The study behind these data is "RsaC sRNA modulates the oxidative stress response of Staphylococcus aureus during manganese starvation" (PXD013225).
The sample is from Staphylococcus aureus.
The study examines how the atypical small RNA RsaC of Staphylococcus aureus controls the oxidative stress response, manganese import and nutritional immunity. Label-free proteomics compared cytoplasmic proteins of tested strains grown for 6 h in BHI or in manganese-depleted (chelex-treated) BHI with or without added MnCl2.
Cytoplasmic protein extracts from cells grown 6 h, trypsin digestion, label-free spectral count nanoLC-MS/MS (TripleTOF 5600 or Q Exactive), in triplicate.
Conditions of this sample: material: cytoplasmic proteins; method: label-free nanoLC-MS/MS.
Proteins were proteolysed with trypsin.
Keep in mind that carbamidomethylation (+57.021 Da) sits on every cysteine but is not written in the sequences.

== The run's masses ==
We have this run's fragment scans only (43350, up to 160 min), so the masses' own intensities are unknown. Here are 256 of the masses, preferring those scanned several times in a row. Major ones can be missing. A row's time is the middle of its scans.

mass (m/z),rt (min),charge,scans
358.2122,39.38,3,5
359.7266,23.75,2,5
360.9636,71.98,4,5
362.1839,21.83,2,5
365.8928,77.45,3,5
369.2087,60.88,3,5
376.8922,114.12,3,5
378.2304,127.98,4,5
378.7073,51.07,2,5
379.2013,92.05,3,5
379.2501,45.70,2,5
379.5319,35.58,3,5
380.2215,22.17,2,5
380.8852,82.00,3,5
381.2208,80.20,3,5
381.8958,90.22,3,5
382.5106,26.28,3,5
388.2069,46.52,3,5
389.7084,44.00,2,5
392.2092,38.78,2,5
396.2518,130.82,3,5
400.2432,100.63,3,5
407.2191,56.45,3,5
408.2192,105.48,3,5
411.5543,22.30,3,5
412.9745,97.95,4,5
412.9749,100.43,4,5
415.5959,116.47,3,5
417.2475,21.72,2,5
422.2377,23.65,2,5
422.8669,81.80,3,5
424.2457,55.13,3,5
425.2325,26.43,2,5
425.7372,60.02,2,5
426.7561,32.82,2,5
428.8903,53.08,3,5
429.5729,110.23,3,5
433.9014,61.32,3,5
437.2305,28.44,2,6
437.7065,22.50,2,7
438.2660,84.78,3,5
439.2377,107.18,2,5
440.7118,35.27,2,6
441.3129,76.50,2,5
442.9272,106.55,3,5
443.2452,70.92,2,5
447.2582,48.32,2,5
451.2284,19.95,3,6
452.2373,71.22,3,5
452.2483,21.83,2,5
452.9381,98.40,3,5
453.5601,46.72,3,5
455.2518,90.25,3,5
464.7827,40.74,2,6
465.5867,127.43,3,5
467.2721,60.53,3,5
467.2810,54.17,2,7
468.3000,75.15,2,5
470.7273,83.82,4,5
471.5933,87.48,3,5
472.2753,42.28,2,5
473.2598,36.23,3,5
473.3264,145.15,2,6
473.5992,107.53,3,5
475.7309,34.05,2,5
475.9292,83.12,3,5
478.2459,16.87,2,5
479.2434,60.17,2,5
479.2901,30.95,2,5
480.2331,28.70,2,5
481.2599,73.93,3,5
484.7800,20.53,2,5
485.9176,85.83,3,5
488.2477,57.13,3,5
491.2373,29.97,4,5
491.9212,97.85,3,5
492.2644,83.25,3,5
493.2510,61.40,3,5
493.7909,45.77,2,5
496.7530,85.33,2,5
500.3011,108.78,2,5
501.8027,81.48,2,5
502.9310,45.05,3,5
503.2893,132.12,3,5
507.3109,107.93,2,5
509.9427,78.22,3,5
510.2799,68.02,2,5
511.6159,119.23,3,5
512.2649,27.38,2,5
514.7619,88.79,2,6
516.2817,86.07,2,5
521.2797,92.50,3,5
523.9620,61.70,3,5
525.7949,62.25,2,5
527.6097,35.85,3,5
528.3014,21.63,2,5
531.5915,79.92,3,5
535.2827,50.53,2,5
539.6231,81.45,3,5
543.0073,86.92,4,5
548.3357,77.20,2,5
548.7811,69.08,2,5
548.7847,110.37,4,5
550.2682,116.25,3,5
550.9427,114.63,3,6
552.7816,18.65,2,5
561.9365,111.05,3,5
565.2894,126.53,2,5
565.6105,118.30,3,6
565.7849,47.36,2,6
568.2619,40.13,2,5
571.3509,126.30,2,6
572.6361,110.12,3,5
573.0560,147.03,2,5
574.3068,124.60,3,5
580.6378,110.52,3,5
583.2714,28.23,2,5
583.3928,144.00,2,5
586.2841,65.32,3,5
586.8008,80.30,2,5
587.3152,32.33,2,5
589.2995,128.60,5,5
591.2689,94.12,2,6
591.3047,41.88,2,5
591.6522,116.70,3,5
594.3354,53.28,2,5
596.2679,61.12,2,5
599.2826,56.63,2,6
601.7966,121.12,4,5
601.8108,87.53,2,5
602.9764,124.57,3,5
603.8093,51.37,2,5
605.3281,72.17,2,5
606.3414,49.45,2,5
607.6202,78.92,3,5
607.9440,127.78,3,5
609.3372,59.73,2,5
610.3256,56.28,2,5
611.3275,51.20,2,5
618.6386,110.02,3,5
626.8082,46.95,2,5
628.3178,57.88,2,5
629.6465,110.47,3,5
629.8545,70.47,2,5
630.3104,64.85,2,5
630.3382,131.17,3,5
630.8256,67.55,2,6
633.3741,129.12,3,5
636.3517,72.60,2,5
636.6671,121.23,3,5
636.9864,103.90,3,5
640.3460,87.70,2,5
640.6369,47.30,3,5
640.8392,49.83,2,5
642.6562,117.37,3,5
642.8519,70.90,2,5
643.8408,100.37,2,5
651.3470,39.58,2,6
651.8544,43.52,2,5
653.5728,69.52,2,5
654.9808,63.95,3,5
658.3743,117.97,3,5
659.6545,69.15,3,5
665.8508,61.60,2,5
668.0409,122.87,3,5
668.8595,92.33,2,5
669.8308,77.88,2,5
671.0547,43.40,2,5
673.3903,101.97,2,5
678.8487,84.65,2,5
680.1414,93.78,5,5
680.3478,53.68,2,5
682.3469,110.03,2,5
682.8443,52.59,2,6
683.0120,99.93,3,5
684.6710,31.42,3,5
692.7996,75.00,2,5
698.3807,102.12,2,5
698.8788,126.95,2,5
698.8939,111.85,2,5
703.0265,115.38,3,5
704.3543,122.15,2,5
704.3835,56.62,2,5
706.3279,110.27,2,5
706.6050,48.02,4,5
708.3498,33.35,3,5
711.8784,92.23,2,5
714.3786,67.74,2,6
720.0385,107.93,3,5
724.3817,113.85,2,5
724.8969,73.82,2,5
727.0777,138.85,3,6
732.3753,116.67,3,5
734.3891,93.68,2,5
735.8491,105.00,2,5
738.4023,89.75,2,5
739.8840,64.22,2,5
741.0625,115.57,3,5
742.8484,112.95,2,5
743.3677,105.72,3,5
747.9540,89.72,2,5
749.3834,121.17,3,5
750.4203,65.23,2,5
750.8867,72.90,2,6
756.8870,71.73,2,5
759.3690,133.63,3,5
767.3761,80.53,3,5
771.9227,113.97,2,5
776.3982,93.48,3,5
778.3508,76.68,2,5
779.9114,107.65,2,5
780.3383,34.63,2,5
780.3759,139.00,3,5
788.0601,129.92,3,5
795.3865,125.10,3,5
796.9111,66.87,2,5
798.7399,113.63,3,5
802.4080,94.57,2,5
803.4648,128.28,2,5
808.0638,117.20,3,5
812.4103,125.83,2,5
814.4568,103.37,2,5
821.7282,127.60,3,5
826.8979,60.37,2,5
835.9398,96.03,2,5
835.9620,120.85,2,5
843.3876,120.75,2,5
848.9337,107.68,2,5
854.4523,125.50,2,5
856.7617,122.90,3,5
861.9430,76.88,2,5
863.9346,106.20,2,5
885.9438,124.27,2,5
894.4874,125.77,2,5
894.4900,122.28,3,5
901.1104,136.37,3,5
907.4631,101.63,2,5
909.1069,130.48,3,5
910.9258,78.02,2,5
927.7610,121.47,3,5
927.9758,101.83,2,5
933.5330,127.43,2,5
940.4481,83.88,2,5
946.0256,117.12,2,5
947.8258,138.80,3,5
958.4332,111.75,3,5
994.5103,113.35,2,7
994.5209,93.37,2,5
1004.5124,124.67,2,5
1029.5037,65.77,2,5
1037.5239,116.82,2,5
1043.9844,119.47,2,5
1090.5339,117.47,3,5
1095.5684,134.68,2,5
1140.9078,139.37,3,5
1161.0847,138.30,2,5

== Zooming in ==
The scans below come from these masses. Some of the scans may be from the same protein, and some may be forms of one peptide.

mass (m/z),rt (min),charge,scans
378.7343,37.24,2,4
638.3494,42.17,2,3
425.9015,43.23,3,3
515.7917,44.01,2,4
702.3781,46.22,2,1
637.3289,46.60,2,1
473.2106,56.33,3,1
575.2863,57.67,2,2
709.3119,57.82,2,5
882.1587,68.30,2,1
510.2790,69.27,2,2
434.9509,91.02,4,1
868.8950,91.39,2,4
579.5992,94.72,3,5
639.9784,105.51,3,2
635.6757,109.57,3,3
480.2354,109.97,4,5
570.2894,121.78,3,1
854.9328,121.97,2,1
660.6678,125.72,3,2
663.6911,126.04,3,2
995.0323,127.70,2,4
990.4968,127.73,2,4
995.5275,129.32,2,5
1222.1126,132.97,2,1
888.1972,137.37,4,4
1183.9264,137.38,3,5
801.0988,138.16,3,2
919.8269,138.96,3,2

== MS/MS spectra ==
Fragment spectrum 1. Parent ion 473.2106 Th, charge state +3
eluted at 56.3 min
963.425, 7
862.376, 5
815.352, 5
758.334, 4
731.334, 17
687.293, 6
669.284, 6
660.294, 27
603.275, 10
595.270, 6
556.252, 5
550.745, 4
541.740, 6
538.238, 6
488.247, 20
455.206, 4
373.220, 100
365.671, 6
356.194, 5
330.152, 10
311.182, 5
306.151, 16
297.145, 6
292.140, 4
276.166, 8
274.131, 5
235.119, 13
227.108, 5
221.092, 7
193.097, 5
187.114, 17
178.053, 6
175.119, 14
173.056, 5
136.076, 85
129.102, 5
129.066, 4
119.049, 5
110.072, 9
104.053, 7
Fragment annotation:
- 175.119: y1 +R
- 276.166: y2 +T
- 373.220: y3 +P
- 187.114: y3++
- 488.247: y4 +D
- 603.275: y5 +D
- 660.294: y6 +G
- 731.334: y7 +A
- 862.376: y8 +M
- 963.425: y9 +T
- 550.745: y10++ +H
- 221.092: b2 +YG
- 455.206: b4 +PH
- 556.252: b5 +T
- 687.293: b6 +M
- 758.334: b7 +A
- 815.352: b8 +G
- 356.194: y3-NH3
- 541.740: y10-H2O++
- 538.238: b5-H2O
- 669.284: b6-H2O
- 193.097: a2
- 129.066: AG internal
- 173.056: GD internal
- 235.119: PH internal
- 292.140: GPH internal
- 595.270: PHTMAG internal
- 104.053: M immonium
- 110.072: H immonium
- 136.076: Y immonium
Peptide candidates: {"YGPHTMAGDDPTR": "near certain, 99%"}
From: Pyruvate dehydrogenase E1 component subunit alpha (pdhA, P60089)

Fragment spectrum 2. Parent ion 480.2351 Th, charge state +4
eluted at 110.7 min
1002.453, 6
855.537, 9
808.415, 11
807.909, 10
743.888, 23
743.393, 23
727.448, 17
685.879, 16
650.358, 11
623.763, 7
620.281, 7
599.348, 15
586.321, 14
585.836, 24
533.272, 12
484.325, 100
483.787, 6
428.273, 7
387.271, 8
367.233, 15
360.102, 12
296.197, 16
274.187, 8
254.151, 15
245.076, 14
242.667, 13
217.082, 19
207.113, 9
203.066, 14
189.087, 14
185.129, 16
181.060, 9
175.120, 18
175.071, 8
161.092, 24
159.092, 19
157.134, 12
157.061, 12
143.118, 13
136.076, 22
Fragment annotation:
- 175.120: y1 +R
- 274.187: y2 +V
- 387.271: y3 +L
- 484.325: y4 +P
- 242.667: y4++
- 599.348: y5 +D
- 727.448: y6 +K
- 855.537: y7 +K
- 428.273: y7++
- 585.836: y9++ +WE
- 650.358: y10++ +E
- 685.879: y11++ +A
- 743.393: y12++ +D
- 807.909: y13++ +E
- 189.087: b2 +TS
- 483.787: y8-H2O++
- 161.092: a2
- 175.071: SD-CO internal
- 203.066: SD internal
- 217.082: DE-CO internal
- 245.076: DE internal
- 360.102: DED internal
- 159.092: W immonium
- 808.415: y13++ isotope
Peptide candidates: {"TSDEDAEWEKKDPLVR": "near certain, 99%"}
From: Pyruvate dehydrogenase E1 component subunit alpha (pdhA, P60089)

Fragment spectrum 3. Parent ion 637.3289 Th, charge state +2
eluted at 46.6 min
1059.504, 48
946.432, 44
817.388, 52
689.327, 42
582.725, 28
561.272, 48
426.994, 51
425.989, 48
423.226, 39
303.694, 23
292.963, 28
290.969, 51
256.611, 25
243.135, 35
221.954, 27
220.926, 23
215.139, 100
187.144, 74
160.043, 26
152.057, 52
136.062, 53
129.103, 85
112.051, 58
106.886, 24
Fragment annotation:
- 561.272: y5
- 689.327: y6 +Q
- 817.388: y7 +Q
- 946.432: y8 +E
- 1059.504: y9 +L
- 215.139: b2 +TL
- 187.144: a2
Peptide candidates: {"TLLEQQSQNGR": "near certain, 99%"}
From: Transcriptional regulatory protein HptR (hptR, Q99X00)

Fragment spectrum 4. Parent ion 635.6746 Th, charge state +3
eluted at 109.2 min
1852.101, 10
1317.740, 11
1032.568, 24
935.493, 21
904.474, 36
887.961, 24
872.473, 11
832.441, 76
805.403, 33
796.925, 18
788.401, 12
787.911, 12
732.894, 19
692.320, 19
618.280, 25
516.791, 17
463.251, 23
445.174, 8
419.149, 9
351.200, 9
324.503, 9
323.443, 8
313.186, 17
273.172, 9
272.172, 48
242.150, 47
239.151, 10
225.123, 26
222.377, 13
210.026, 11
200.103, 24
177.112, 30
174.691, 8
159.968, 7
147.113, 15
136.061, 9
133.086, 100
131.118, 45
Fragment annotation:
- 147.113: y1 +K
- 463.251: y4 +TQS
- 692.320: y6 +ND
- 805.403: y7 +L
- 904.474: y8 +V
- 1032.568: y9 +K
- 516.791: y9++
- 732.894: y13++
- 796.925: y14++ +Q
- 832.441: y15++ +A
- 242.150: b2 +LQ
- 313.186: b3 +A
- 787.911: y14-H2O++
- 788.401: y14-NH3++
- 887.961: y16-NH3++
- 225.123: b2-NH3
- 200.103: QA internal
Peptide candidates: {"LQAQFDAVKVLNDTQSK": "near certain, 99%"}
From: Pyruvate dehydrogenase E1 component subunit alpha (pdhA, P60089)

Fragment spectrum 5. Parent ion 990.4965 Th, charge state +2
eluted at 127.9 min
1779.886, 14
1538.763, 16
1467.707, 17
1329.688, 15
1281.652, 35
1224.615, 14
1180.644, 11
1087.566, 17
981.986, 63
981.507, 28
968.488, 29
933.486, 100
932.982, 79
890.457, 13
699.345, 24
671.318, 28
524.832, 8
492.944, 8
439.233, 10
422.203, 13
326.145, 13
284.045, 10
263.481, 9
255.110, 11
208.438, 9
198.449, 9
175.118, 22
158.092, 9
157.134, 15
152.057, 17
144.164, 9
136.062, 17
Fragment annotation:
- 175.118: y1 +R
- 439.233: y3 +TY
- 671.318: y5 +TM
- 1224.615: y10
- 1281.652: y11 +G
- 1467.707: y13 +GE
- 1538.763: y14 +A
- 932.982: y17++ +RAV
- 699.345: b7
- 1180.644: b12
- 158.092: y1-NH3
- 422.203: y3-NH3
- 255.110: b2-NH3
- 326.145: b3-NH3
- 981.507: p-H2O++
- 981.986: p-NH3++
- 933.486: y17++ isotope
Peptide candidates: {"DRAVAGEGPTLIETMTYR": "near certain, 99%"}
From: Pyruvate dehydrogenase E1 component subunit alpha (pdhA, P60089)

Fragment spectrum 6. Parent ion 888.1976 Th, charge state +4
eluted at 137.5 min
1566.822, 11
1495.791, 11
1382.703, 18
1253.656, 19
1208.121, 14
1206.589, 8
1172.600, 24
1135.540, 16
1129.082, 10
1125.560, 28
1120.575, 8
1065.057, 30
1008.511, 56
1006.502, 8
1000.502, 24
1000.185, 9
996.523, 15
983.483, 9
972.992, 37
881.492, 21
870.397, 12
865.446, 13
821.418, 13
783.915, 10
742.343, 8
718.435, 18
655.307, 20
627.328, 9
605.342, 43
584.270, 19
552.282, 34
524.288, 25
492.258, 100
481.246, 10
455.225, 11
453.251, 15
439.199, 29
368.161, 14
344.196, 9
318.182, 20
Fragment annotation:
- 492.258: y4
- 605.342: y5 +L
- 881.492: y7 +YI
- 996.523: y8 +D
- 1125.560: y9 +E
- 1253.656: y10 +K
- 627.328: y10++
- 1382.703: y11 +E
- 1495.791: y12 +L
- 1566.822: y13 +A
- 783.915: y13++
- 865.446: y14++ +Y
- 972.992: y16++ +SQ
- 1008.511: y17++ +A
- 1065.057: y18++ +L
- 1129.082: y19++ +Q
- 1172.600: y20++ +S
- 1208.121: y21++ +A
- 318.182: b3 +LGF
- 481.246: b4 +Y
- 552.282: b5 +A
- 821.418: b8 +PTA
- 1006.502: b10 +GQ
- 1135.540: b11 +E
- 1206.589: b12 +A
- 1120.575: y19-NH3++
- 453.251: a4
- 524.288: a5
- 368.161: GFY internal
- 439.199: GFYA internal
- 455.225: PTAGQ internal
- 584.270: PTAGQE internal
Peptide candidates: {"LGFYAPTAGQEASQLASQYALEKEDYILPGYR": "near certain, 99%"}
From: Pyruvate dehydrogenase E1 component subunit alpha (pdhA, P60089)

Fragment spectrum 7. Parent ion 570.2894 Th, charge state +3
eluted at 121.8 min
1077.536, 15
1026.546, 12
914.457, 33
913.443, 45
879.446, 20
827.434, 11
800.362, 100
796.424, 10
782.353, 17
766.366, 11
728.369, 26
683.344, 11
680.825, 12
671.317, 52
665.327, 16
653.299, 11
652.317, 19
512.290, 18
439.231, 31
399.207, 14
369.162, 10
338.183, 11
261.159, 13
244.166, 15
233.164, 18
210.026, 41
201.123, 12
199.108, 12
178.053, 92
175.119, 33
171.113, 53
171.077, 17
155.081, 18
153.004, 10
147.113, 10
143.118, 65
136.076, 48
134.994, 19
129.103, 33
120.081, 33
Against scan 5, this peptide measures about 271.13 Da lighter. Shared peaks include that scan's y1, y3 and y5.
Fragment annotation:
- 175.119: y1 +R
- 338.183: y2 +Y
- 439.231: y3 +T
- 671.317: y5 +TM
- 800.362: y6 +E
- 913.443: y7 +I
- 1026.546: y8 +L
- 171.113: b2 +AV
- 683.344: b8
- 796.424: b9 +L
- 653.299: y5-H2O
- 782.353: y6-H2O
- 665.327: b8-H2O
- 143.118: a2
- 155.081: GP internal
- 199.108: PT internal
- 136.076: Y immonium
Peptide candidates: {"AVAGEGPTLIETMTYR": "near certain, 99%"}
From: Pyruvate dehydrogenase E1 component subunit alpha (pdhA, P60089)

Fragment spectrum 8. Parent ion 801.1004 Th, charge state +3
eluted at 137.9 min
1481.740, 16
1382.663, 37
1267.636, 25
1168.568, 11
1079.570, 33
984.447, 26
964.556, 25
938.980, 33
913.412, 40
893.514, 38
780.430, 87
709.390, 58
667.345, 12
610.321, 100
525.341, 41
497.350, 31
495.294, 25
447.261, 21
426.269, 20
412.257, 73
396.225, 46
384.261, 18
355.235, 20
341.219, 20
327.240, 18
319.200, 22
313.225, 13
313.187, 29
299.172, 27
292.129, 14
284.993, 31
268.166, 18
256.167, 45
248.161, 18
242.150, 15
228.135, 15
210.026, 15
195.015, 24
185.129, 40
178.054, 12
Fragment annotation:
- 248.161: y2 +TK
- 319.200: y3 +A
- 447.261: y4 +Q
- 610.321: y5 +Y
- 709.390: y6 +V
- 780.430: y7 +A
- 893.514: y8 +L
- 964.556: y9 +A
- 1079.570: y10 +D
- 1267.636: y12 +GM
- 1382.663: y13 +D
- 1481.740: y14 +V
- 938.980: y18++
- 185.129: b2 +AI
- 256.167: b3 +A
- 355.235: b4 +V
- 412.257: b5 +G
- 525.341: b6 +I
- 327.240: a4
- 384.261: a5
- 497.350: a6
- 228.135: QV internal
- 242.150: IQ internal
- 268.166: GIP internal
- 292.129: YQ internal
- 299.172: GIQ internal
- 341.219: IQV internal
- 396.225: PGIQ internal
- 495.294: PGIQV internal
Peptide candidates: {"AIAVGIPGIQVDGMDALAVYQATK": "near certain, 99%"}
From: Pyruvate dehydrogenase E1 component subunit alpha (pdhA, P60089)

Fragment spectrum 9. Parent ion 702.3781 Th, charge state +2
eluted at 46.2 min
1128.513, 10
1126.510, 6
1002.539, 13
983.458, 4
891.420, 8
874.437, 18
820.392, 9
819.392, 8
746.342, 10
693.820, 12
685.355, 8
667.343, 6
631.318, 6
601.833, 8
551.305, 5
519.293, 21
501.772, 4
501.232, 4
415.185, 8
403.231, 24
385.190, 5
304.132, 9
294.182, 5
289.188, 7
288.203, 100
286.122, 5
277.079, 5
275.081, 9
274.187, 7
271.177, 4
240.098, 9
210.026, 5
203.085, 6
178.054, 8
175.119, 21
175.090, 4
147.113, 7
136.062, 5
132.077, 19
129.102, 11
Fragment annotation: none
Peptide candidates: not identified
A peptide near this m/z would explain some peaks: AMTVKKDNNEVR/2 at m/z 702.87, with y1 175.119, b2 203.085, y2 274.187, b3 304.132, y3 403.231, y5 631.318, y6 746.342, y7 874.437, y8 1002.539

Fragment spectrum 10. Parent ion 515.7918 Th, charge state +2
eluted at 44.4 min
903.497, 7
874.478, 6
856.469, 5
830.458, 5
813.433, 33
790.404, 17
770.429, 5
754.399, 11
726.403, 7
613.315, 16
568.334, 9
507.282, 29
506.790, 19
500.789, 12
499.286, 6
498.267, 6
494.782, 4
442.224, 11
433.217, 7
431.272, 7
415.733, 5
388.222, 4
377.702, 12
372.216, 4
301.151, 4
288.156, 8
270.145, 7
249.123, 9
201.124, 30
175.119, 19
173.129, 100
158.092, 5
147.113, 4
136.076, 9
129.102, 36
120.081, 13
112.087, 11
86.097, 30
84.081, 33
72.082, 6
Fragment annotation:
- 175.119: y1 +R
- 372.216: y6++
- 830.458: y7 +S
- 415.733: y7++
- 201.124: b2 +SI
- 288.156: b3 +S
- 856.469: b8
- 158.092: y1-NH3
- 613.315: y5-NH3
- 726.403: y6-NH3
- 813.433: y7-NH3
- 270.145: b3-H2O
- 173.129: a2
- 506.790: p-H2O++
- 507.282: p-NH3++
- 86.097: L/I immonium
- 112.087: R-NH3 immonium
Peptide candidates: {"SISLNRQGR": "very likely, 90%"}
From: Pyruvate dehydrogenase E1 component subunit alpha (pdhA, P60089)

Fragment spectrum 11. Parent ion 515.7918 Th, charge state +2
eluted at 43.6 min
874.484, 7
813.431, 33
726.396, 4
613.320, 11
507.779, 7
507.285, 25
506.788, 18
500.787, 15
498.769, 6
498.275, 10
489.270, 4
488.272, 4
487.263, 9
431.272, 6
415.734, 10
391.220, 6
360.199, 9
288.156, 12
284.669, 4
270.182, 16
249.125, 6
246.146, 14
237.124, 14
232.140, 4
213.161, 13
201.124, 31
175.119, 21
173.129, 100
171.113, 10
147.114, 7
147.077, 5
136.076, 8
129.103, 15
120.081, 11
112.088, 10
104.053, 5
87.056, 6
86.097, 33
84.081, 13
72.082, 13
The same precursor as scan 10. Recurring here: scan 10's b2, b3, y1 and y7++.
Fragment annotation:
- 175.119: y1 +R
- 232.140: y2 +G
- 360.199: y3 +Q
- 415.734: y7++
- 201.124: b2 +SI
- 288.156: b3 +S
- 613.320: y5-NH3
- 726.396: y6-NH3
- 813.431: y7-NH3
- 391.220: b7-H2O++
- 173.129: a2
- 506.788: p-H2O++
- 86.097: L/I immonium
- 87.056: N immonium
- 112.088: R-NH3 immonium
Peptide candidates: {"SISLNRQGR": "near certain, 98%"}
From: Pyruvate dehydrogenase E1 component subunit alpha (pdhA, P60089)

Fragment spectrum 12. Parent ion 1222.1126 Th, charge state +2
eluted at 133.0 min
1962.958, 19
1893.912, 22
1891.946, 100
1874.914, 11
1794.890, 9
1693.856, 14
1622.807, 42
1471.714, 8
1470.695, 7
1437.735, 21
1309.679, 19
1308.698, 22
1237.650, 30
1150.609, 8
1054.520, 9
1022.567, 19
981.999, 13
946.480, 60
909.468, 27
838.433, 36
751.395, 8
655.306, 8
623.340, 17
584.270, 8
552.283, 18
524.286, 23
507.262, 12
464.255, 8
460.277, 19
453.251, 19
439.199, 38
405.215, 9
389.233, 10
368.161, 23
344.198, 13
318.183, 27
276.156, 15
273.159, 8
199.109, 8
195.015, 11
Relative to scan 6, this peptide measures about 1106.55 Da lighter. The peaks in common include that scan's b3 and b5. Moved by the same mass: scan 6's y11 to 276.156 (y2 here), y12 to 389.233 (y3 here), y13 to 460.277 (y4 here).
Fragment annotation:
- 276.156: y2 +EK
- 389.233: y3 +L
- 460.277: y4 +A
- 623.340: y5 +Y
- 751.395: y6 +Q
- 838.433: y7 +S
- 909.468: y8 +A
- 1022.567: y9 +L
- 1150.609: y10 +Q
- 1237.650: y11 +S
- 1308.698: y12 +A
- 1437.735: y13 +E
- 1622.807: y15 +GQ
- 1693.856: y16 +A
- 1794.890: y17 +T
- 1891.946: y18 +P
- 946.480: y18++
- 1962.958: y19 +A
- 981.999: y19++
- 318.183: b3 +LGF
- 552.283: b5 +YA
- 1874.914: y18-NH3
- 1054.520: y20-H2O++
- 524.286: a5
- 199.109: PT internal
- 368.161: GFY internal
- 439.199: GFYA internal
- 584.270: PTAGQE internal
Peptide candidates: {"LGFYAPTAGQEASQLASQYALEK": "near certain, 99%"}
From: Pyruvate dehydrogenase E1 component subunit alpha (pdhA, P60089)

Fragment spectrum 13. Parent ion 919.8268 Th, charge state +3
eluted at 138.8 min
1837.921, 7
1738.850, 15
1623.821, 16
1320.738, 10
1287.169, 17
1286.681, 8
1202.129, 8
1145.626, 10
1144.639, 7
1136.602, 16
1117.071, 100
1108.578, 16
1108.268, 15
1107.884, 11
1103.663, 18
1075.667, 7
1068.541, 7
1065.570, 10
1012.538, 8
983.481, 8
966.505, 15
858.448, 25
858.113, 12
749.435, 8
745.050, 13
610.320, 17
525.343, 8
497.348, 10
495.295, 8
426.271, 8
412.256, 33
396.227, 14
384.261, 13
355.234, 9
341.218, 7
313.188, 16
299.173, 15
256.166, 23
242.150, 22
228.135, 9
Relative to scan 8, the neutral mass is about 356.18 Da heavier. Recurring here: that scan's b3, b4, b5 and b6. Moved by the same mass: that scan's y5 to 966.505 (y8 here), y6 to 1065.570 (y9 here), y7 to 1136.602 (y10 here), y9 to 1320.738 (y12 here), y12 to 1623.821 (y15 here).
Fragment annotation:
- 966.505: y8
- 1065.570: y9 +V
- 1136.602: y10 +A
- 1320.738: y12 +AL
- 1623.821: y15 +GMD
- 1738.850: y16 +D
- 1837.921: y17 +V
- 983.481: y18++ +Q
- 1068.541: y20++ +GI
- 1117.071: y21++ +P
- 1202.129: y23++ +GI
- 1287.169: y25++ +AV
- 858.448: y25+++
- 256.166: b3 +AIA
- 355.234: b4 +V
- 412.256: b5 +G
- 525.343: b6 +I
- 384.261: a5
- 497.348: a6
- 228.135: QV internal
- 242.150: IQ internal
- 299.173: GIQ internal
- 341.218: IQV internal
- 396.227: PGIQ internal
- 495.295: PGIQV internal
- 610.320: PGIQVD internal
Peptide candidates: {"AIAVGIPGIQVDGMDALAVYQATKEAR": "near certain, 99%"}
From: Pyruvate dehydrogenase E1 component subunit alpha (pdhA, P60089)

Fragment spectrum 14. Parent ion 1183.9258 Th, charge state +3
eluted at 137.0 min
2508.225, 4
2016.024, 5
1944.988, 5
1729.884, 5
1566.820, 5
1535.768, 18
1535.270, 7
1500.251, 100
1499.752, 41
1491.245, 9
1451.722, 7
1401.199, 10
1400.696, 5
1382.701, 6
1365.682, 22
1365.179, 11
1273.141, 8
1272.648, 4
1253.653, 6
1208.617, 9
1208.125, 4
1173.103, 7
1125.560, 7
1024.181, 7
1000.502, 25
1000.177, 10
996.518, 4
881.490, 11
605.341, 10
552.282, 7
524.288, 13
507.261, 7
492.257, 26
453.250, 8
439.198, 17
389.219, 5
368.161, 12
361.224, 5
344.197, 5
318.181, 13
The same neutral mass as scan 6, in a different charge state. Shared peaks include that scan's y5, y7, y8, y9, y10, y11, y13 and y21++.
Fragment annotation:
- 492.257: y4
- 605.341: y5 +L
- 881.490: y7 +YI
- 996.518: y8 +D
- 1125.560: y9 +E
- 1253.653: y10 +K
- 1382.701: y11 +E
- 1566.820: y13 +AL
- 1729.884: y14 +Y
- 1944.988: y16 +SQ
- 2016.024: y17 +A
- 1208.125: y21++
- 1272.648: y22++ +E
- 1365.179: y24++ +GQ
- 1400.696: y25++ +A
- 1499.752: y27++ +PT
- 1535.270: y28++ +A
- 318.181: b3 +LGF
- 552.282: b5 +YA
- 1365.682: y11-NH3
- 1491.245: y27-NH3++
- 524.288: a5
- 368.161: GFY internal
- 439.198: GFYA internal
- 1208.617: y21++ isotope
- 1273.141: y22++ isotope
- 1401.199: y25++ isotope
- 1500.251: y27++ isotope
- 1535.768: y28++ isotope
Peptide candidates: {"LGFYAPTAGQEASQLASQYALEKEDYILPGYR": "near certain, 99%"}
From: Pyruvate dehydrogenase E1 component subunit alpha (pdhA, P60089)

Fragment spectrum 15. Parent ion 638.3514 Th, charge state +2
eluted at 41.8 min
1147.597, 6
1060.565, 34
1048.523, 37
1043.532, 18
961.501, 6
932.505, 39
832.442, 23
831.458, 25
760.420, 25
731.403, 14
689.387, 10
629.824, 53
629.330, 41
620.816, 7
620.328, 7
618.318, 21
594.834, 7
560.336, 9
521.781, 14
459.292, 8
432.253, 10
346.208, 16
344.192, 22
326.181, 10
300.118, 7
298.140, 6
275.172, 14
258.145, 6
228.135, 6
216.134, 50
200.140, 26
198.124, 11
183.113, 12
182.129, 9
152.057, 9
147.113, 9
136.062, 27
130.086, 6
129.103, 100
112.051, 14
Fragment annotation:
- 147.113: y1 +K
- 275.172: y2 +Q
- 346.208: y3 +A
- 459.292: y4 +L
- 560.336: y5 +T
- 689.387: y6 +E
- 760.420: y7 +A
- 831.458: y8 +A
- 932.505: y9 +T
- 1060.565: y10 +Q
- 594.834: y11++ +K
- 216.134: b2 +SK
- 344.192: b3 +Q
- 129.103: y1-H2O
- 130.086: y1-NH3
- 258.145: y2-NH3
- 1043.532: y10-NH3
- 521.781: y10-H2O++
- 198.124: b2-H2O
- 326.181: b3-H2O
Peptide candidates: {"SKQTAAETLAQK": "near certain, 99%"}
From: Pyruvate dehydrogenase E1 component subunit alpha (pdhA, P60089)
Likely also present: QVSETLGEERK/2 at m/z 638.33, with b2 228.135, y3 432.253, y5 618.318, y6 731.403, y8 961.501, y9 1048.523, y10 1147.597

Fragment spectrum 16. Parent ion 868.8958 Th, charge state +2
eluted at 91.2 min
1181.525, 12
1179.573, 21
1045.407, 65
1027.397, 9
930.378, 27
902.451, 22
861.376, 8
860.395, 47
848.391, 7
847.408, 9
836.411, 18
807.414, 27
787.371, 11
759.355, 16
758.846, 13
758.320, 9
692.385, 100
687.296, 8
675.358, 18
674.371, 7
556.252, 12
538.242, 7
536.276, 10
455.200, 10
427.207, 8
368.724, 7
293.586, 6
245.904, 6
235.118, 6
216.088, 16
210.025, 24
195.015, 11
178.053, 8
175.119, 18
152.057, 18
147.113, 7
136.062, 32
Against scan 1, the neutral mass is about 319.17 Da heavier. The peaks in common include that scan's b4, b5, b6, b7 and y1. Shifted by that mass: scan 1's y3 to 692.385 (y5 here), y4 to 807.414 (y6 here), y8 to 1181.525 (y10 here).
Fragment annotation:
- 175.119: y1 +R
- 692.385: y5
- 807.414: y6 +D
- 1181.525: y10
- 758.846: y13++ +PHT
- 787.371: y14++ +G
- 455.200: b4
- 556.252: b5 +T
- 687.296: b6 +M
- 758.320: b7 +A
- 930.378: b9 +GD
- 1045.407: b10 +D
- 674.371: y5-H2O
- 675.358: y5-NH3
- 538.242: b5-H2O
- 1027.397: b10-H2O
- 427.207: a4
- 860.395: p-NH3++
- 235.118: PH internal
Peptide candidates: {"YGPHTMAGDDPTRYR": "near certain, 99%"}
From: Pyruvate dehydrogenase E1 component subunit alpha (pdhA, P60089)

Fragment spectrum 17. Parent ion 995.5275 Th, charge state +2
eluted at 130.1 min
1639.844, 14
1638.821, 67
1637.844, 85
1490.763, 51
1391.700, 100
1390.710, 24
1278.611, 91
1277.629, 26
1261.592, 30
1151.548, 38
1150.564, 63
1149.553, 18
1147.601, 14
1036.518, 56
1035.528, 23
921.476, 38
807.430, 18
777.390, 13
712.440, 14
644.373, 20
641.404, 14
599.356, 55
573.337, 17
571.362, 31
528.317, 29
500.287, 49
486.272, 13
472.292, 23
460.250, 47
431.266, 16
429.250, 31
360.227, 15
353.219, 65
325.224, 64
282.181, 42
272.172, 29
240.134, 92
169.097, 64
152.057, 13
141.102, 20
Fragment annotation:
- 272.172: y2 +PR
- 460.250: y4 +ST
- 573.337: y5 +I
- 644.373: y6 +A
- 807.430: y7 +Y
- 921.476: y8 +N
- 1036.518: y9 +N(+0.98)
- 1278.611: y11 +QN
- 1391.700: y12 +I
- 1490.763: y13 +V
- 1637.844: y14 +F
- 169.097: b2 +AP
- 240.134: b3 +A
- 353.219: b4 +I
- 500.287: b5 +F
- 599.356: b6 +V
- 712.440: b7 +I
- 1261.592: y11-NH3
- 141.102: a2
- 325.224: a4
- 472.292: a5
- 571.362: a6
- 282.181: PAI internal
- 360.227: IFV internal
- 429.250: PAIF internal
- 431.266: AIFV internal
- 528.317: PAIFV internal
- 641.404: PAIFVI internal
Peptide candidates: {"APAIFVIQNN(+0.98)NYAISTPR": "likely, 65%", "APAIFVIQN(+0.98)NNYAISTPR": "long shot, 30%"}
From: Pyruvate dehydrogenase E1 component subunit alpha (pdhA, P60089)

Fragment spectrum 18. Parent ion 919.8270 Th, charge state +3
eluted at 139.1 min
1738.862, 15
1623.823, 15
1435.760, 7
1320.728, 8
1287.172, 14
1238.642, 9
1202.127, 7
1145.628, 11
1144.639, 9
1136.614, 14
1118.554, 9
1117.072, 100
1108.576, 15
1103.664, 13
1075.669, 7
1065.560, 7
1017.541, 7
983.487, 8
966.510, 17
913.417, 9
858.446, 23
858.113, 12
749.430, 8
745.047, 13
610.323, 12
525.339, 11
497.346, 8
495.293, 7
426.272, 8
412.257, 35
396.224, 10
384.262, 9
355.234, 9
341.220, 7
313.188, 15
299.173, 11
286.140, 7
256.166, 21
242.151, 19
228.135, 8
The same precursor as scan 13 and at about the same time. Recurring here: scan 13's y10, y12, y15, y16, y18++, y21++, y23++ and y25++.
Fragment annotation:
- 966.510: y8
- 1065.560: y9 +V
- 1136.614: y10 +A
- 1320.728: y12 +AL
- 1435.760: y13 +D
- 1623.823: y15 +GM
- 1738.862: y16 +D
- 983.487: y18++ +QV
- 1117.072: y21++ +PGI
- 1202.127: y23++ +GI
- 1287.172: y25++ +AV
- 256.166: b3 +AIA
- 355.234: b4 +V
- 412.257: b5 +G
- 525.339: b6 +I
- 1108.576: y21-NH3++
- 384.262: a5
- 497.346: a6
- 228.135: QV internal
- 242.151: IQ internal
- 299.173: GIQ internal
- 341.220: IQV internal
- 396.224: PGIQ internal
- 495.293: PGIQV internal
- 610.323: PGIQVD internal
Peptide candidates: {"AIAVGIPGIQVDGMDALAVYQATKEAR": "near certain, 99%"}
From: Pyruvate dehydrogenase E1 component subunit alpha (pdhA, P60089)

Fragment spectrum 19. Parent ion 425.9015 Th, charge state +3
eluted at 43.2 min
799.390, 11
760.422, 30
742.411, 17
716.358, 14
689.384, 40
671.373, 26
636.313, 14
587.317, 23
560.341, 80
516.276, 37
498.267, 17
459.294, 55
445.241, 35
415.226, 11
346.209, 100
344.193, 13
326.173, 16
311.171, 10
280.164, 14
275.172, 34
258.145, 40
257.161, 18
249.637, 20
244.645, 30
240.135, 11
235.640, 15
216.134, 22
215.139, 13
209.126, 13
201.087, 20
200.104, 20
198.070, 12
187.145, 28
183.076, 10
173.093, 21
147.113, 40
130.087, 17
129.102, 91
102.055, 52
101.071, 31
The same neutral mass as scan 15, in a different charge state. The peaks in common include that scan's b3, y1, y2, y3, y4, y5, y6 and y7.
Fragment annotation:
- 147.113: y1 +K
- 275.172: y2 +Q
- 346.209: y3 +A
- 459.294: y4 +L
- 560.341: y5 +T
- 689.384: y6 +E
- 760.422: y7 +A
- 216.134: b2 +SK
- 344.193: b3 +Q
- 445.241: b4 +T
- 516.276: b5 +A
- 587.317: b6 +A
- 716.358: b7 +E
- 129.102: y1-H2O
- 130.087: y1-NH3
- 257.161: y2-H2O
- 258.145: y2-NH3
- 671.373: y6-H2O
- 742.411: y7-H2O
- 498.267: b5-H2O
- 249.637: b5-H2O++
- 799.390: b8-H2O
- 173.093: TA internal
- 183.076: AE-H2O internal
- 187.145: TL-CO internal
- 200.104: AQ internal
- 201.087: AE internal
- 215.139: TL internal
- 101.071: Q immonium
- 102.055: E immonium
Peptide candidates: {"SKQTAAETLAQK": "near certain, 99%"}
From: Pyruvate dehydrogenase E1 component subunit alpha (pdhA, P60089)

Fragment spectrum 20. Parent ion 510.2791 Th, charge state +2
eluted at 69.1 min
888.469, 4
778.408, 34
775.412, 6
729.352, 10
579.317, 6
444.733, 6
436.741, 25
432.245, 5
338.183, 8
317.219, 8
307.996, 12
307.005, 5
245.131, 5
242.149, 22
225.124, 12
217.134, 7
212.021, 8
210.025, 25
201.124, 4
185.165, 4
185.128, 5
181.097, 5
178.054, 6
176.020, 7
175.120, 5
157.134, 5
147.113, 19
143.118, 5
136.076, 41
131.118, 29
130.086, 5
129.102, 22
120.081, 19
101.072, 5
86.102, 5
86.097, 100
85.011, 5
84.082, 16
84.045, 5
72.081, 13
Fragment annotation:
- 147.113: y1 +K
- 317.219: y3 +AV
- 432.245: y4 +D
- 579.317: y5 +F
- 778.408: y7 +AQ
- 242.149: b2 +LQ
- 129.102: y1-H2O
- 130.086: y1-NH3
- 444.733: y8-H2O++
- 225.124: b2-NH3
- 72.081: V immonium
- 84.045: Q-NH3 immonium
- 84.082: K-NH3 immonium
- 86.097: L/I immonium
- 101.072: Q immonium
- 120.081: F immonium
Peptide candidates: {"LQAQFDAVK": "near certain, 99%"}
From: Pyruvate dehydrogenase E1 component subunit alpha (pdhA, P60089)

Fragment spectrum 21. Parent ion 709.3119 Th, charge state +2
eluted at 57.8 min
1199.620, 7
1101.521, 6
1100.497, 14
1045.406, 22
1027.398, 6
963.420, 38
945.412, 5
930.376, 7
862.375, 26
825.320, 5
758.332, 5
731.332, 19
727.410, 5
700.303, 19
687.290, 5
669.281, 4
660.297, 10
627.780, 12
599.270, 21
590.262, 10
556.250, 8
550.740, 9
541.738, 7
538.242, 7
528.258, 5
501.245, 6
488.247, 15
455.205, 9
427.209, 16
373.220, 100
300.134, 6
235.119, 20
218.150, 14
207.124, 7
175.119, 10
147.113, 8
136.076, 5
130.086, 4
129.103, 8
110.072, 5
Same neutral mass as scan 1, in a different charge state. Recurring here: that scan's y1, y3, y4, y6, y7, y8, y9 and y10++.
Fragment annotation:
- 175.119: y1 +R
- 373.220: y3 +PT
- 488.247: y4 +D
- 660.297: y6 +GD
- 731.332: y7 +A
- 862.375: y8 +M
- 963.420: y9 +T
- 550.740: y10++ +H
- 599.270: y11++ +P
- 627.780: y12++ +G
- 455.205: b4
- 556.250: b5 +T
- 687.290: b6 +M
- 758.332: b7 +A
- 930.376: b9 +GD
- 1045.406: b10 +D
- 945.412: y9-H2O
- 541.738: y10-H2O++
- 590.262: y11-H2O++
- 300.134: b3-H2O
- 538.242: b5-H2O
- 669.281: b6-H2O
- 1027.398: b10-H2O
- 427.209: a4
- 528.258: a5
- 700.303: p-H2O++
- 207.124: PH-CO internal
- 235.119: PH internal
- 110.072: H immonium
- 136.076: Y immonium
Peptide candidates: {"YGPHTMAGDDPTR": "near certain, 99%"}
From: Pyruvate dehydrogenase E1 component subunit alpha (pdhA, P60089)

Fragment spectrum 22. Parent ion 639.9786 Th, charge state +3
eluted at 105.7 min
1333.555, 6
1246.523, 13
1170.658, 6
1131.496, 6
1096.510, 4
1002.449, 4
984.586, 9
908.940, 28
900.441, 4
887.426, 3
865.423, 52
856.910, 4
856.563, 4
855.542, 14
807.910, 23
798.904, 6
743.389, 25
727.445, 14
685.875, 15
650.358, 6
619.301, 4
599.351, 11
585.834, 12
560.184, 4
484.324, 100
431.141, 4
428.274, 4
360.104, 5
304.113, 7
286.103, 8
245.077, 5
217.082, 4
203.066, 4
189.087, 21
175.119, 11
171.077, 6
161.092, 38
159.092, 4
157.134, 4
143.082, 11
The same neutral mass as scan 2, in a different charge state, but 5 min earlier. The peaks in common include that scan's y6, y7, y7++, y9++, y10++, y11++, y12++ and y13++.
Fragment annotation:
- 175.119: y1 +R
- 484.324: y4 +PLV
- 599.351: y5 +D
- 727.445: y6 +K
- 855.542: y7 +K
- 428.274: y7++
- 984.586: y8 +E
- 1170.658: y9 +W
- 585.834: y9++
- 650.358: y10++ +E
- 685.875: y11++ +A
- 743.389: y12++ +D
- 807.910: y13++ +E
- 865.423: y14++ +D
- 908.940: y15++ +S
- 189.087: b2 +TS
- 304.113: b3 +D
- 798.904: y13-H2O++
- 856.910: y14-NH3++
- 171.077: b2-H2O
- 286.103: b3-H2O
- 161.092: a2
- 203.066: SD internal
- 217.082: DE-CO internal
- 245.077: DE internal
- 360.104: DED internal
- 431.141: DEDA internal
- 159.092: W immonium
Peptide candidates: {"TSDEDAEWEKKDPLVR": "near certain, 99%"}
From: Pyruvate dehydrogenase E1 component subunit alpha (pdhA, P60089)

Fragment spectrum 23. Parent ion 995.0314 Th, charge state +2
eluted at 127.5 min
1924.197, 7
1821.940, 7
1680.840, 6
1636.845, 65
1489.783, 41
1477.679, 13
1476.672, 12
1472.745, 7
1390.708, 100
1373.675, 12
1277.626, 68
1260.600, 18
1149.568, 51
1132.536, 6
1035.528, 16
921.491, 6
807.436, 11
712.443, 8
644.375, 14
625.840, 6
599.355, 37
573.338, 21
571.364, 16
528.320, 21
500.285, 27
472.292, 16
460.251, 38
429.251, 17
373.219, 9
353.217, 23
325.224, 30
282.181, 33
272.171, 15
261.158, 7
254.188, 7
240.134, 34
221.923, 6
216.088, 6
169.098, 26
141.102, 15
Fragment annotation:
- 272.171: y2 +PR
- 373.219: y3 +T
- 460.251: y4 +S
- 573.338: y5 +I
- 644.375: y6 +A
- 807.436: y7 +Y
- 921.491: y8 +N
- 1035.528: y9 +N
- 1149.568: y10 +N
- 1277.626: y11 +Q
- 1390.708: y12 +I
- 1489.783: y13 +V
- 1636.845: y14 +F
- 169.098: b2 +AP
- 240.134: b3 +A
- 353.217: b4 +I
- 500.285: b5 +F
- 599.355: b6 +V
- 712.443: b7 +I
- 1132.536: y10-NH3
- 1260.600: y11-NH3
- 1373.675: y12-NH3
- 1472.745: y13-NH3
- 141.102: a2
- 325.224: a4
- 472.292: a5
- 571.364: a6
- 261.158: IF internal
- 282.181: PAI internal
- 429.251: PAIF internal
- 528.320: PAIFV internal
Peptide candidates: {"APAIFVIQNNNYAISTPR": "near certain, 99%"}
From: Pyruvate dehydrogenase E1 component subunit alpha (pdhA, P60089)

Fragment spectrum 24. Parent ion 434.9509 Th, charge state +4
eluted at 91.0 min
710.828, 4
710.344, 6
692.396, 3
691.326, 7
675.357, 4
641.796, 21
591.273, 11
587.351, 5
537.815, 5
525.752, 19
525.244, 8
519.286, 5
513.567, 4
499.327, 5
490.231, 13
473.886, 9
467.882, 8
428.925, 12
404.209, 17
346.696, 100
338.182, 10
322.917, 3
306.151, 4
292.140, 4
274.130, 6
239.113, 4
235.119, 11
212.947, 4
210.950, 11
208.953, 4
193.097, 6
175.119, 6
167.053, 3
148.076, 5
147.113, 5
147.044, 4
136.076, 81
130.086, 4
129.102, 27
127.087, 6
Fragment annotation:
- 175.119: y1 +R
- 338.182: y2 +Y
- 346.696: y5++ +PTR
- 404.209: y6++ +D
- 490.231: y8++ +GD
- 525.752: y9++ +A
- 591.273: y10++ +M
- 641.796: y11++ +T
- 473.886: y12+++ +H
- 525.244: y14+++ +GP
- 675.357: y5-NH3
- 193.097: a2
- 235.119: PH internal
- 239.113: HT internal
- 292.140: GPH internal
- 136.076: Y immonium
Peptide candidates: {"YGPHTMAGDDPTRYR": "near certain, 99%"}
From: Pyruvate dehydrogenase E1 component subunit alpha (pdhA, P60089)

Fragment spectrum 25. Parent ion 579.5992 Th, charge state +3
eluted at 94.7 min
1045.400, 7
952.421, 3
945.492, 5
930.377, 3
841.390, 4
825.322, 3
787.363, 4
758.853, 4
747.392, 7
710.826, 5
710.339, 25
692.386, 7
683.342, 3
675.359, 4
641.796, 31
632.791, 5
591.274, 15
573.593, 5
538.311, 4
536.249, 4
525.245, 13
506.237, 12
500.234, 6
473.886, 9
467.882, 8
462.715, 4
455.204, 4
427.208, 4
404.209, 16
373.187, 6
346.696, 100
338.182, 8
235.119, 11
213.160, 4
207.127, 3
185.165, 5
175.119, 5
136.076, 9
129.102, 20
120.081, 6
Same neutral mass as scan 16, at another charge, but 4 min later. Recurring here: scan 16's b4, b9, b10, y1, y5, y13++ and y14++.
Fragment annotation:
- 175.119: y1 +R
- 338.182: y2 +Y
- 692.386: y5 +PTR
- 346.696: y5++
- 404.209: y6++ +D
- 591.274: y10++
- 641.796: y11++ +T
- 473.886: y12+++ +H
- 758.853: y13++ +P
- 506.237: y13+++
- 787.363: y14++ +G
- 525.245: y14+++
- 455.204: b4
- 930.377: b9
- 1045.400: b10 +D
- 675.359: y5-NH3
- 632.791: y11-H2O++
- 427.208: a4
- 573.593: p-H2O+++
- 235.119: PH internal
- 136.076: Y immonium
Peptide candidates: {"YGPHTMAGDDPTRYR": "near certain, 99%"}
From: Pyruvate dehydrogenase E1 component subunit alpha (pdhA, P60089)

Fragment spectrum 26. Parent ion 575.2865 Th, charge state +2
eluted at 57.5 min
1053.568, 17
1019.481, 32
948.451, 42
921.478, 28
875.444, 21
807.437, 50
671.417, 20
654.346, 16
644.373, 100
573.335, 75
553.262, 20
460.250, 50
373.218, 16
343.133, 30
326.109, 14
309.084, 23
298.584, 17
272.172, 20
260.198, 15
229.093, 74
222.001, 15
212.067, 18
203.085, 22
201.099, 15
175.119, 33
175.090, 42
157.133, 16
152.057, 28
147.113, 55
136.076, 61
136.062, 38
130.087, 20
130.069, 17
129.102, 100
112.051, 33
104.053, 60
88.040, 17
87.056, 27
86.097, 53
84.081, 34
Compared with scan 23, the neutral mass is about 839.49 Da lighter. Shared peaks include scan 23's y2, y3, y4, y5, y6, y7 and y8.
Fragment annotation:
- 175.119: y1 +R
- 272.172: y2 +P
- 373.218: y3 +T
- 460.250: y4 +S
- 573.335: y5 +I
- 644.373: y6 +A
- 807.437: y7 +Y
- 921.478: y8 +N
- 229.093: b2 +NN
- 343.133: b3 +N
- 212.067: b2-NH3
- 326.109: b3-NH3
- 87.056: a1
- 201.099: a2
- 86.097: L/I immonium
- 136.076: Y immonium
Peptide candidates: {"NNNYAISTPR": "near certain, 99%"}
From: Pyruvate dehydrogenase E1 component subunit alpha (pdhA, P60089)

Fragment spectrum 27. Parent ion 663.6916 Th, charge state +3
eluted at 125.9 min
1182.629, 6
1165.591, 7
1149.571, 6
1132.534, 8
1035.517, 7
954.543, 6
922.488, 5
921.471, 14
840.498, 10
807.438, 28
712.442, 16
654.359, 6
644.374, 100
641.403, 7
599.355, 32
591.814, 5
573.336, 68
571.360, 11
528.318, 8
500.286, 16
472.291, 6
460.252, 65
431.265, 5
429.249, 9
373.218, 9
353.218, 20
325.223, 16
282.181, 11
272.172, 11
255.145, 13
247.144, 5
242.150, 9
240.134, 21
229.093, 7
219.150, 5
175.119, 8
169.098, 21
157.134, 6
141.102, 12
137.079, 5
Same neutral mass as scan 23, in a different charge state, but 2 min earlier. Shared peaks include that scan's y3, y4, y5, y6, y7, y8, y9 and y10.
Fragment annotation:
- 175.119: y1 +R
- 272.172: y2 +P
- 373.218: y3 +T
- 460.252: y4 +S
- 573.336: y5 +I
- 644.374: y6 +A
- 807.438: y7 +Y
- 921.471: y8 +N
- 1035.517: y9 +N
- 1149.571: y10 +N
- 169.098: b2 +AP
- 240.134: b3 +A
- 353.218: b4 +I
- 500.286: b5 +F
- 599.355: b6 +V
- 712.442: b7 +I
- 840.498: b8 +Q
- 954.543: b9 +N
- 1182.629: b11 +NN
- 255.145: y2-NH3
- 1132.534: y10-NH3
- 1165.591: b11-NH3
- 141.102: a2
- 325.223: a4
- 472.291: a5
- 571.360: a6
- 219.150: FV-CO internal
- 229.093: NN internal
- 242.150: IQ internal
- 247.144: FV internal
- 282.181: PAI internal
- 429.249: PAIF internal
- 431.265: AIFV internal
- 528.318: PAIFV internal
- 641.403: PAIFVI internal
Peptide candidates: {"APAIFVIQNNNYAISTPR": "near certain, 99%"}
From: Pyruvate dehydrogenase E1 component subunit alpha (pdhA, P60089)

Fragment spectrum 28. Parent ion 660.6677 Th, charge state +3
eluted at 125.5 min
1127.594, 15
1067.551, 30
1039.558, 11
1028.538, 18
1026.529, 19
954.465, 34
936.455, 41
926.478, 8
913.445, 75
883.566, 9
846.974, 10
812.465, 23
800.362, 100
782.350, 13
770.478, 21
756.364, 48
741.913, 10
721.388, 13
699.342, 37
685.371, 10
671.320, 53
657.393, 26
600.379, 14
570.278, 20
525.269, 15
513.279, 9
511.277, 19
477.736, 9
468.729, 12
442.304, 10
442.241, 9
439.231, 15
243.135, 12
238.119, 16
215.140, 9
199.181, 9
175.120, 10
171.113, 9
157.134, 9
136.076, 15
Same neutral mass as scan 5, at another charge, but 2 min earlier. The peaks in common include that scan's b7, y1, y3 and y5.
Fragment annotation:
- 175.120: y1 +R
- 439.231: y3 +TY
- 671.320: y5 +TM
- 800.362: y6 +E
- 913.445: y7 +I
- 1026.529: y8 +L
- 442.241: b4
- 513.279: b5 +A
- 699.342: b7 +GE
- 756.364: b8 +G
- 954.465: b10 +PT
- 477.736: b10++
- 1067.551: b11 +L
- 782.350: y6-H2O
- 936.455: b10-H2O
- 468.729: b10-H2O++
- 525.269: b11-H2O++
- 1039.558: a11
- 171.113: AV internal
- 215.140: TL internal
- 243.135: IE internal
- 136.076: Y immonium
Peptide candidates: {"DRAVAGEGPTLIETMTYR": "near certain, 99%"}
From: Pyruvate dehydrogenase E1 component subunit alpha (pdhA, P60089)

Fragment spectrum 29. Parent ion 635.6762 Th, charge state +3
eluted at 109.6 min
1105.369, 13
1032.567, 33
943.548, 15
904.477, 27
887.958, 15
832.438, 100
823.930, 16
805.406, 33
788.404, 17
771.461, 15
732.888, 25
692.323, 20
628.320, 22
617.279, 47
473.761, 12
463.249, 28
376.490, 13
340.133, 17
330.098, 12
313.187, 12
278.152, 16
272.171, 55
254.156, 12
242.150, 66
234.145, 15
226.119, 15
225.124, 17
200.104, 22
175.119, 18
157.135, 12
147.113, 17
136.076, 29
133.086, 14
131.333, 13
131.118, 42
The same precursor as scan 4 and at about the same time. Shared peaks include that scan's y1, y4, y6, y7, y8, y9, y13++ and y15++.
Fragment annotation:
- 147.113: y1 +K
- 234.145: y2 +S
- 463.249: y4 +TQ
- 692.323: y6 +ND
- 805.406: y7 +L
- 904.477: y8 +V
- 1032.567: y9 +K
- 732.888: y13++
- 832.438: y15++ +AQ
- 242.150: b2 +LQ
- 313.187: b3 +A
- 788.404: y14-NH3++
- 823.930: y15-NH3++
- 887.958: y16-NH3++
- 225.124: b2-NH3
- 200.104: QA internal
Peptide candidates: {"LQAQFDAVKVLNDTQSK": "near certain, 99%"}
From: Pyruvate dehydrogenase E1 component subunit alpha (pdhA, P60089)

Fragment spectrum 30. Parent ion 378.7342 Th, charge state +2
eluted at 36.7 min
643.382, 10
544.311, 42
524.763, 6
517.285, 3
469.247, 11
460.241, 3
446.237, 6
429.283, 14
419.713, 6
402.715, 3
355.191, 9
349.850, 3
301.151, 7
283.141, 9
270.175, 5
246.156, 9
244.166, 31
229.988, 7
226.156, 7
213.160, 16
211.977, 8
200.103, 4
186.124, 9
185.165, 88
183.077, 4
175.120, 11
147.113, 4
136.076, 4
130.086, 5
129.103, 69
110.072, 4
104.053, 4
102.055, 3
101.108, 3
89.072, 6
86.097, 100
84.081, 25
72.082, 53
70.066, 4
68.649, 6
Fragment annotation:
- 147.113: y1 +K
- 244.166: y2 +P
- 200.103: b2 +AQ
- 301.151: b3 +T
- 129.103: y1-H2O
- 130.086: y1-NH3
- 226.156: y2-H2O
- 183.077: b2-NH3
- 283.141: b3-H2O
- 70.066: P immonium
- 72.082: V immonium
- 84.081: K-NH3 immonium
- 86.097: L/I immonium
- 101.108: K immonium
Peptide candidates: {"AQTVIPK": "very likely, 90%"}
From: UvrABC system protein B (uvrB, P67424)

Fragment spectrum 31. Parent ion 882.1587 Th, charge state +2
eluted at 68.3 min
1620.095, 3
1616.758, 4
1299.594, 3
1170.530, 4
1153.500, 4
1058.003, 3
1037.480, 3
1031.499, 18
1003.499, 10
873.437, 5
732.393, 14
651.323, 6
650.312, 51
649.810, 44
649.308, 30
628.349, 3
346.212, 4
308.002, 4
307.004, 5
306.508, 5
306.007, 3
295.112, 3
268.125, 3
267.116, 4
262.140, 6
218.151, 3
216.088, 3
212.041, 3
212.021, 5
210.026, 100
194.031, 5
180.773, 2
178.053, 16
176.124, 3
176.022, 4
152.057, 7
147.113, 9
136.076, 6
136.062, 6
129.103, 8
Fragment annotation: none
Peptide candidates: not identified

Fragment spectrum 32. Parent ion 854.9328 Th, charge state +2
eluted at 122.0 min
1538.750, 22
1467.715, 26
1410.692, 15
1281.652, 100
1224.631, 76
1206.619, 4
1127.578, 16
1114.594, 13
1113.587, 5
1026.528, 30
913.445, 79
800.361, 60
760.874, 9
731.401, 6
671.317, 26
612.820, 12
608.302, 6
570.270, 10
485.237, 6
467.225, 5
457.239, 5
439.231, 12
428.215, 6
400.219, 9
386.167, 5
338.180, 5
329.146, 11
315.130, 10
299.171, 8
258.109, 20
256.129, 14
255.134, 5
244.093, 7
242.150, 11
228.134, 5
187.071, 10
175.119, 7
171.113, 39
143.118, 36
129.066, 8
Same neutral mass as scan 7, in a different charge state and at about the same time. The peaks in common include that scan's b2, y1, y2, y3, y5, y6, y7 and y8.
Fragment annotation:
- 175.119: y1 +R
- 338.180: y2 +Y
- 439.231: y3 +T
- 570.270: y4 +M
- 671.317: y5 +T
- 800.361: y6 +E
- 913.445: y7 +I
- 1026.528: y8 +L
- 1127.578: y9 +T
- 1224.631: y10 +P
- 612.820: y10++
- 1281.652: y11 +G
- 1410.692: y12 +E
- 1467.715: y13 +G
- 1538.750: y14 +A
- 171.113: b2 +AV
- 242.150: b3 +A
- 299.171: b4 +G
- 428.215: b5 +E
- 485.237: b6 +G
- 1206.619: y10-H2O
- 760.874: y14-H2O++
- 467.225: b6-H2O
- 143.118: a2
- 400.219: a5
- 457.239: a6
- 129.066: AG internal
- 187.071: GE internal
- 228.134: VAG internal
- 244.093: GEG internal
- 256.129: GPT internal
- 258.109: AGE internal
- 315.130: AGEG internal
Peptide candidates: {"AVAGEGPTLIETMTYR": "near certain, 99%"}
From: Pyruvate dehydrogenase E1 component subunit alpha (pdhA, P60089)

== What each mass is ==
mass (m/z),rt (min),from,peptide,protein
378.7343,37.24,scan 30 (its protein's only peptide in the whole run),AQTVIPK,uvrB (rests on one peptide)
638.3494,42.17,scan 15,SKQTAAETLAQK,pdhA
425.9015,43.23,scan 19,SKQTAAETLAQK,pdhA
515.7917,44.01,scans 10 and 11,SISLNRQGR,pdhA
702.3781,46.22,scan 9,unlabelled,-
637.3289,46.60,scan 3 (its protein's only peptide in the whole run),TLLEQQSQNGR,hptR (rests on one peptide)
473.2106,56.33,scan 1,YGPHTMAGDDPTR,pdhA
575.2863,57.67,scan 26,NNNYAISTPR,pdhA
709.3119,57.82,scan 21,YGPHTMAGDDPTR,pdhA
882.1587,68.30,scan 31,unlabelled,-
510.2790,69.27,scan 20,LQAQFDAVK,pdhA
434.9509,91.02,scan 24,YGPHTMAGDDPTRYR,pdhA
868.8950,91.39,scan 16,YGPHTMAGDDPTRYR,pdhA
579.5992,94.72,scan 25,YGPHTMAGDDPTRYR,pdhA
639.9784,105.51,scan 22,TSDEDAEWEKKDPLVR,pdhA
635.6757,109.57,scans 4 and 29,LQAQFDAVKVLNDTQSK,pdhA
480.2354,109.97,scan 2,TSDEDAEWEKKDPLVR,pdhA
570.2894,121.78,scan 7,AVAGEGPTLIETMTYR,pdhA
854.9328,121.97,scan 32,AVAGEGPTLIETMTYR,pdhA
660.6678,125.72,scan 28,DRAVAGEGPTLIETMTYR,pdhA
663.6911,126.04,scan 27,APAIFVIQNNNYAISTPR,pdhA
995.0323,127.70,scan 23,APAIFVIQNNNYAISTPR,pdhA
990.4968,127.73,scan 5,DRAVAGEGPTLIETMTYR,pdhA
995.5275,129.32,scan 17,APAIFVIQNN(+0.98)NYAISTPR (site uncertain),pdhA
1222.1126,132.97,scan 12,LGFYAPTAGQEASQLASQYALEK,pdhA
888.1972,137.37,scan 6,LGFYAPTAGQEASQLASQYALEKEDYILPGYR,pdhA
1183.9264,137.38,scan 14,LGFYAPTAGQEASQLASQYALEKEDYILPGYR,pdhA
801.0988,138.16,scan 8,AIAVGIPGIQVDGMDALAVYQATK,pdhA
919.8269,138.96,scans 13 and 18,AIAVGIPGIQVDGMDALAVYQATKEAR,pdhA

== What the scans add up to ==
- Scans 1, 2, 4, 5, 6, 7, 8, 10, 11, 12, 13, 14, 15, 16, 17, 18, 19, 20, 21, 22, 23, 24, 25, 26, 27, 28, 29 and 32: 15 peptides of Pyruvate dehydrogenase E1 component subunit alpha (pdhA, P60089). These scans cover residues 5-21, 65-105 and 195-300 of its 370 residues.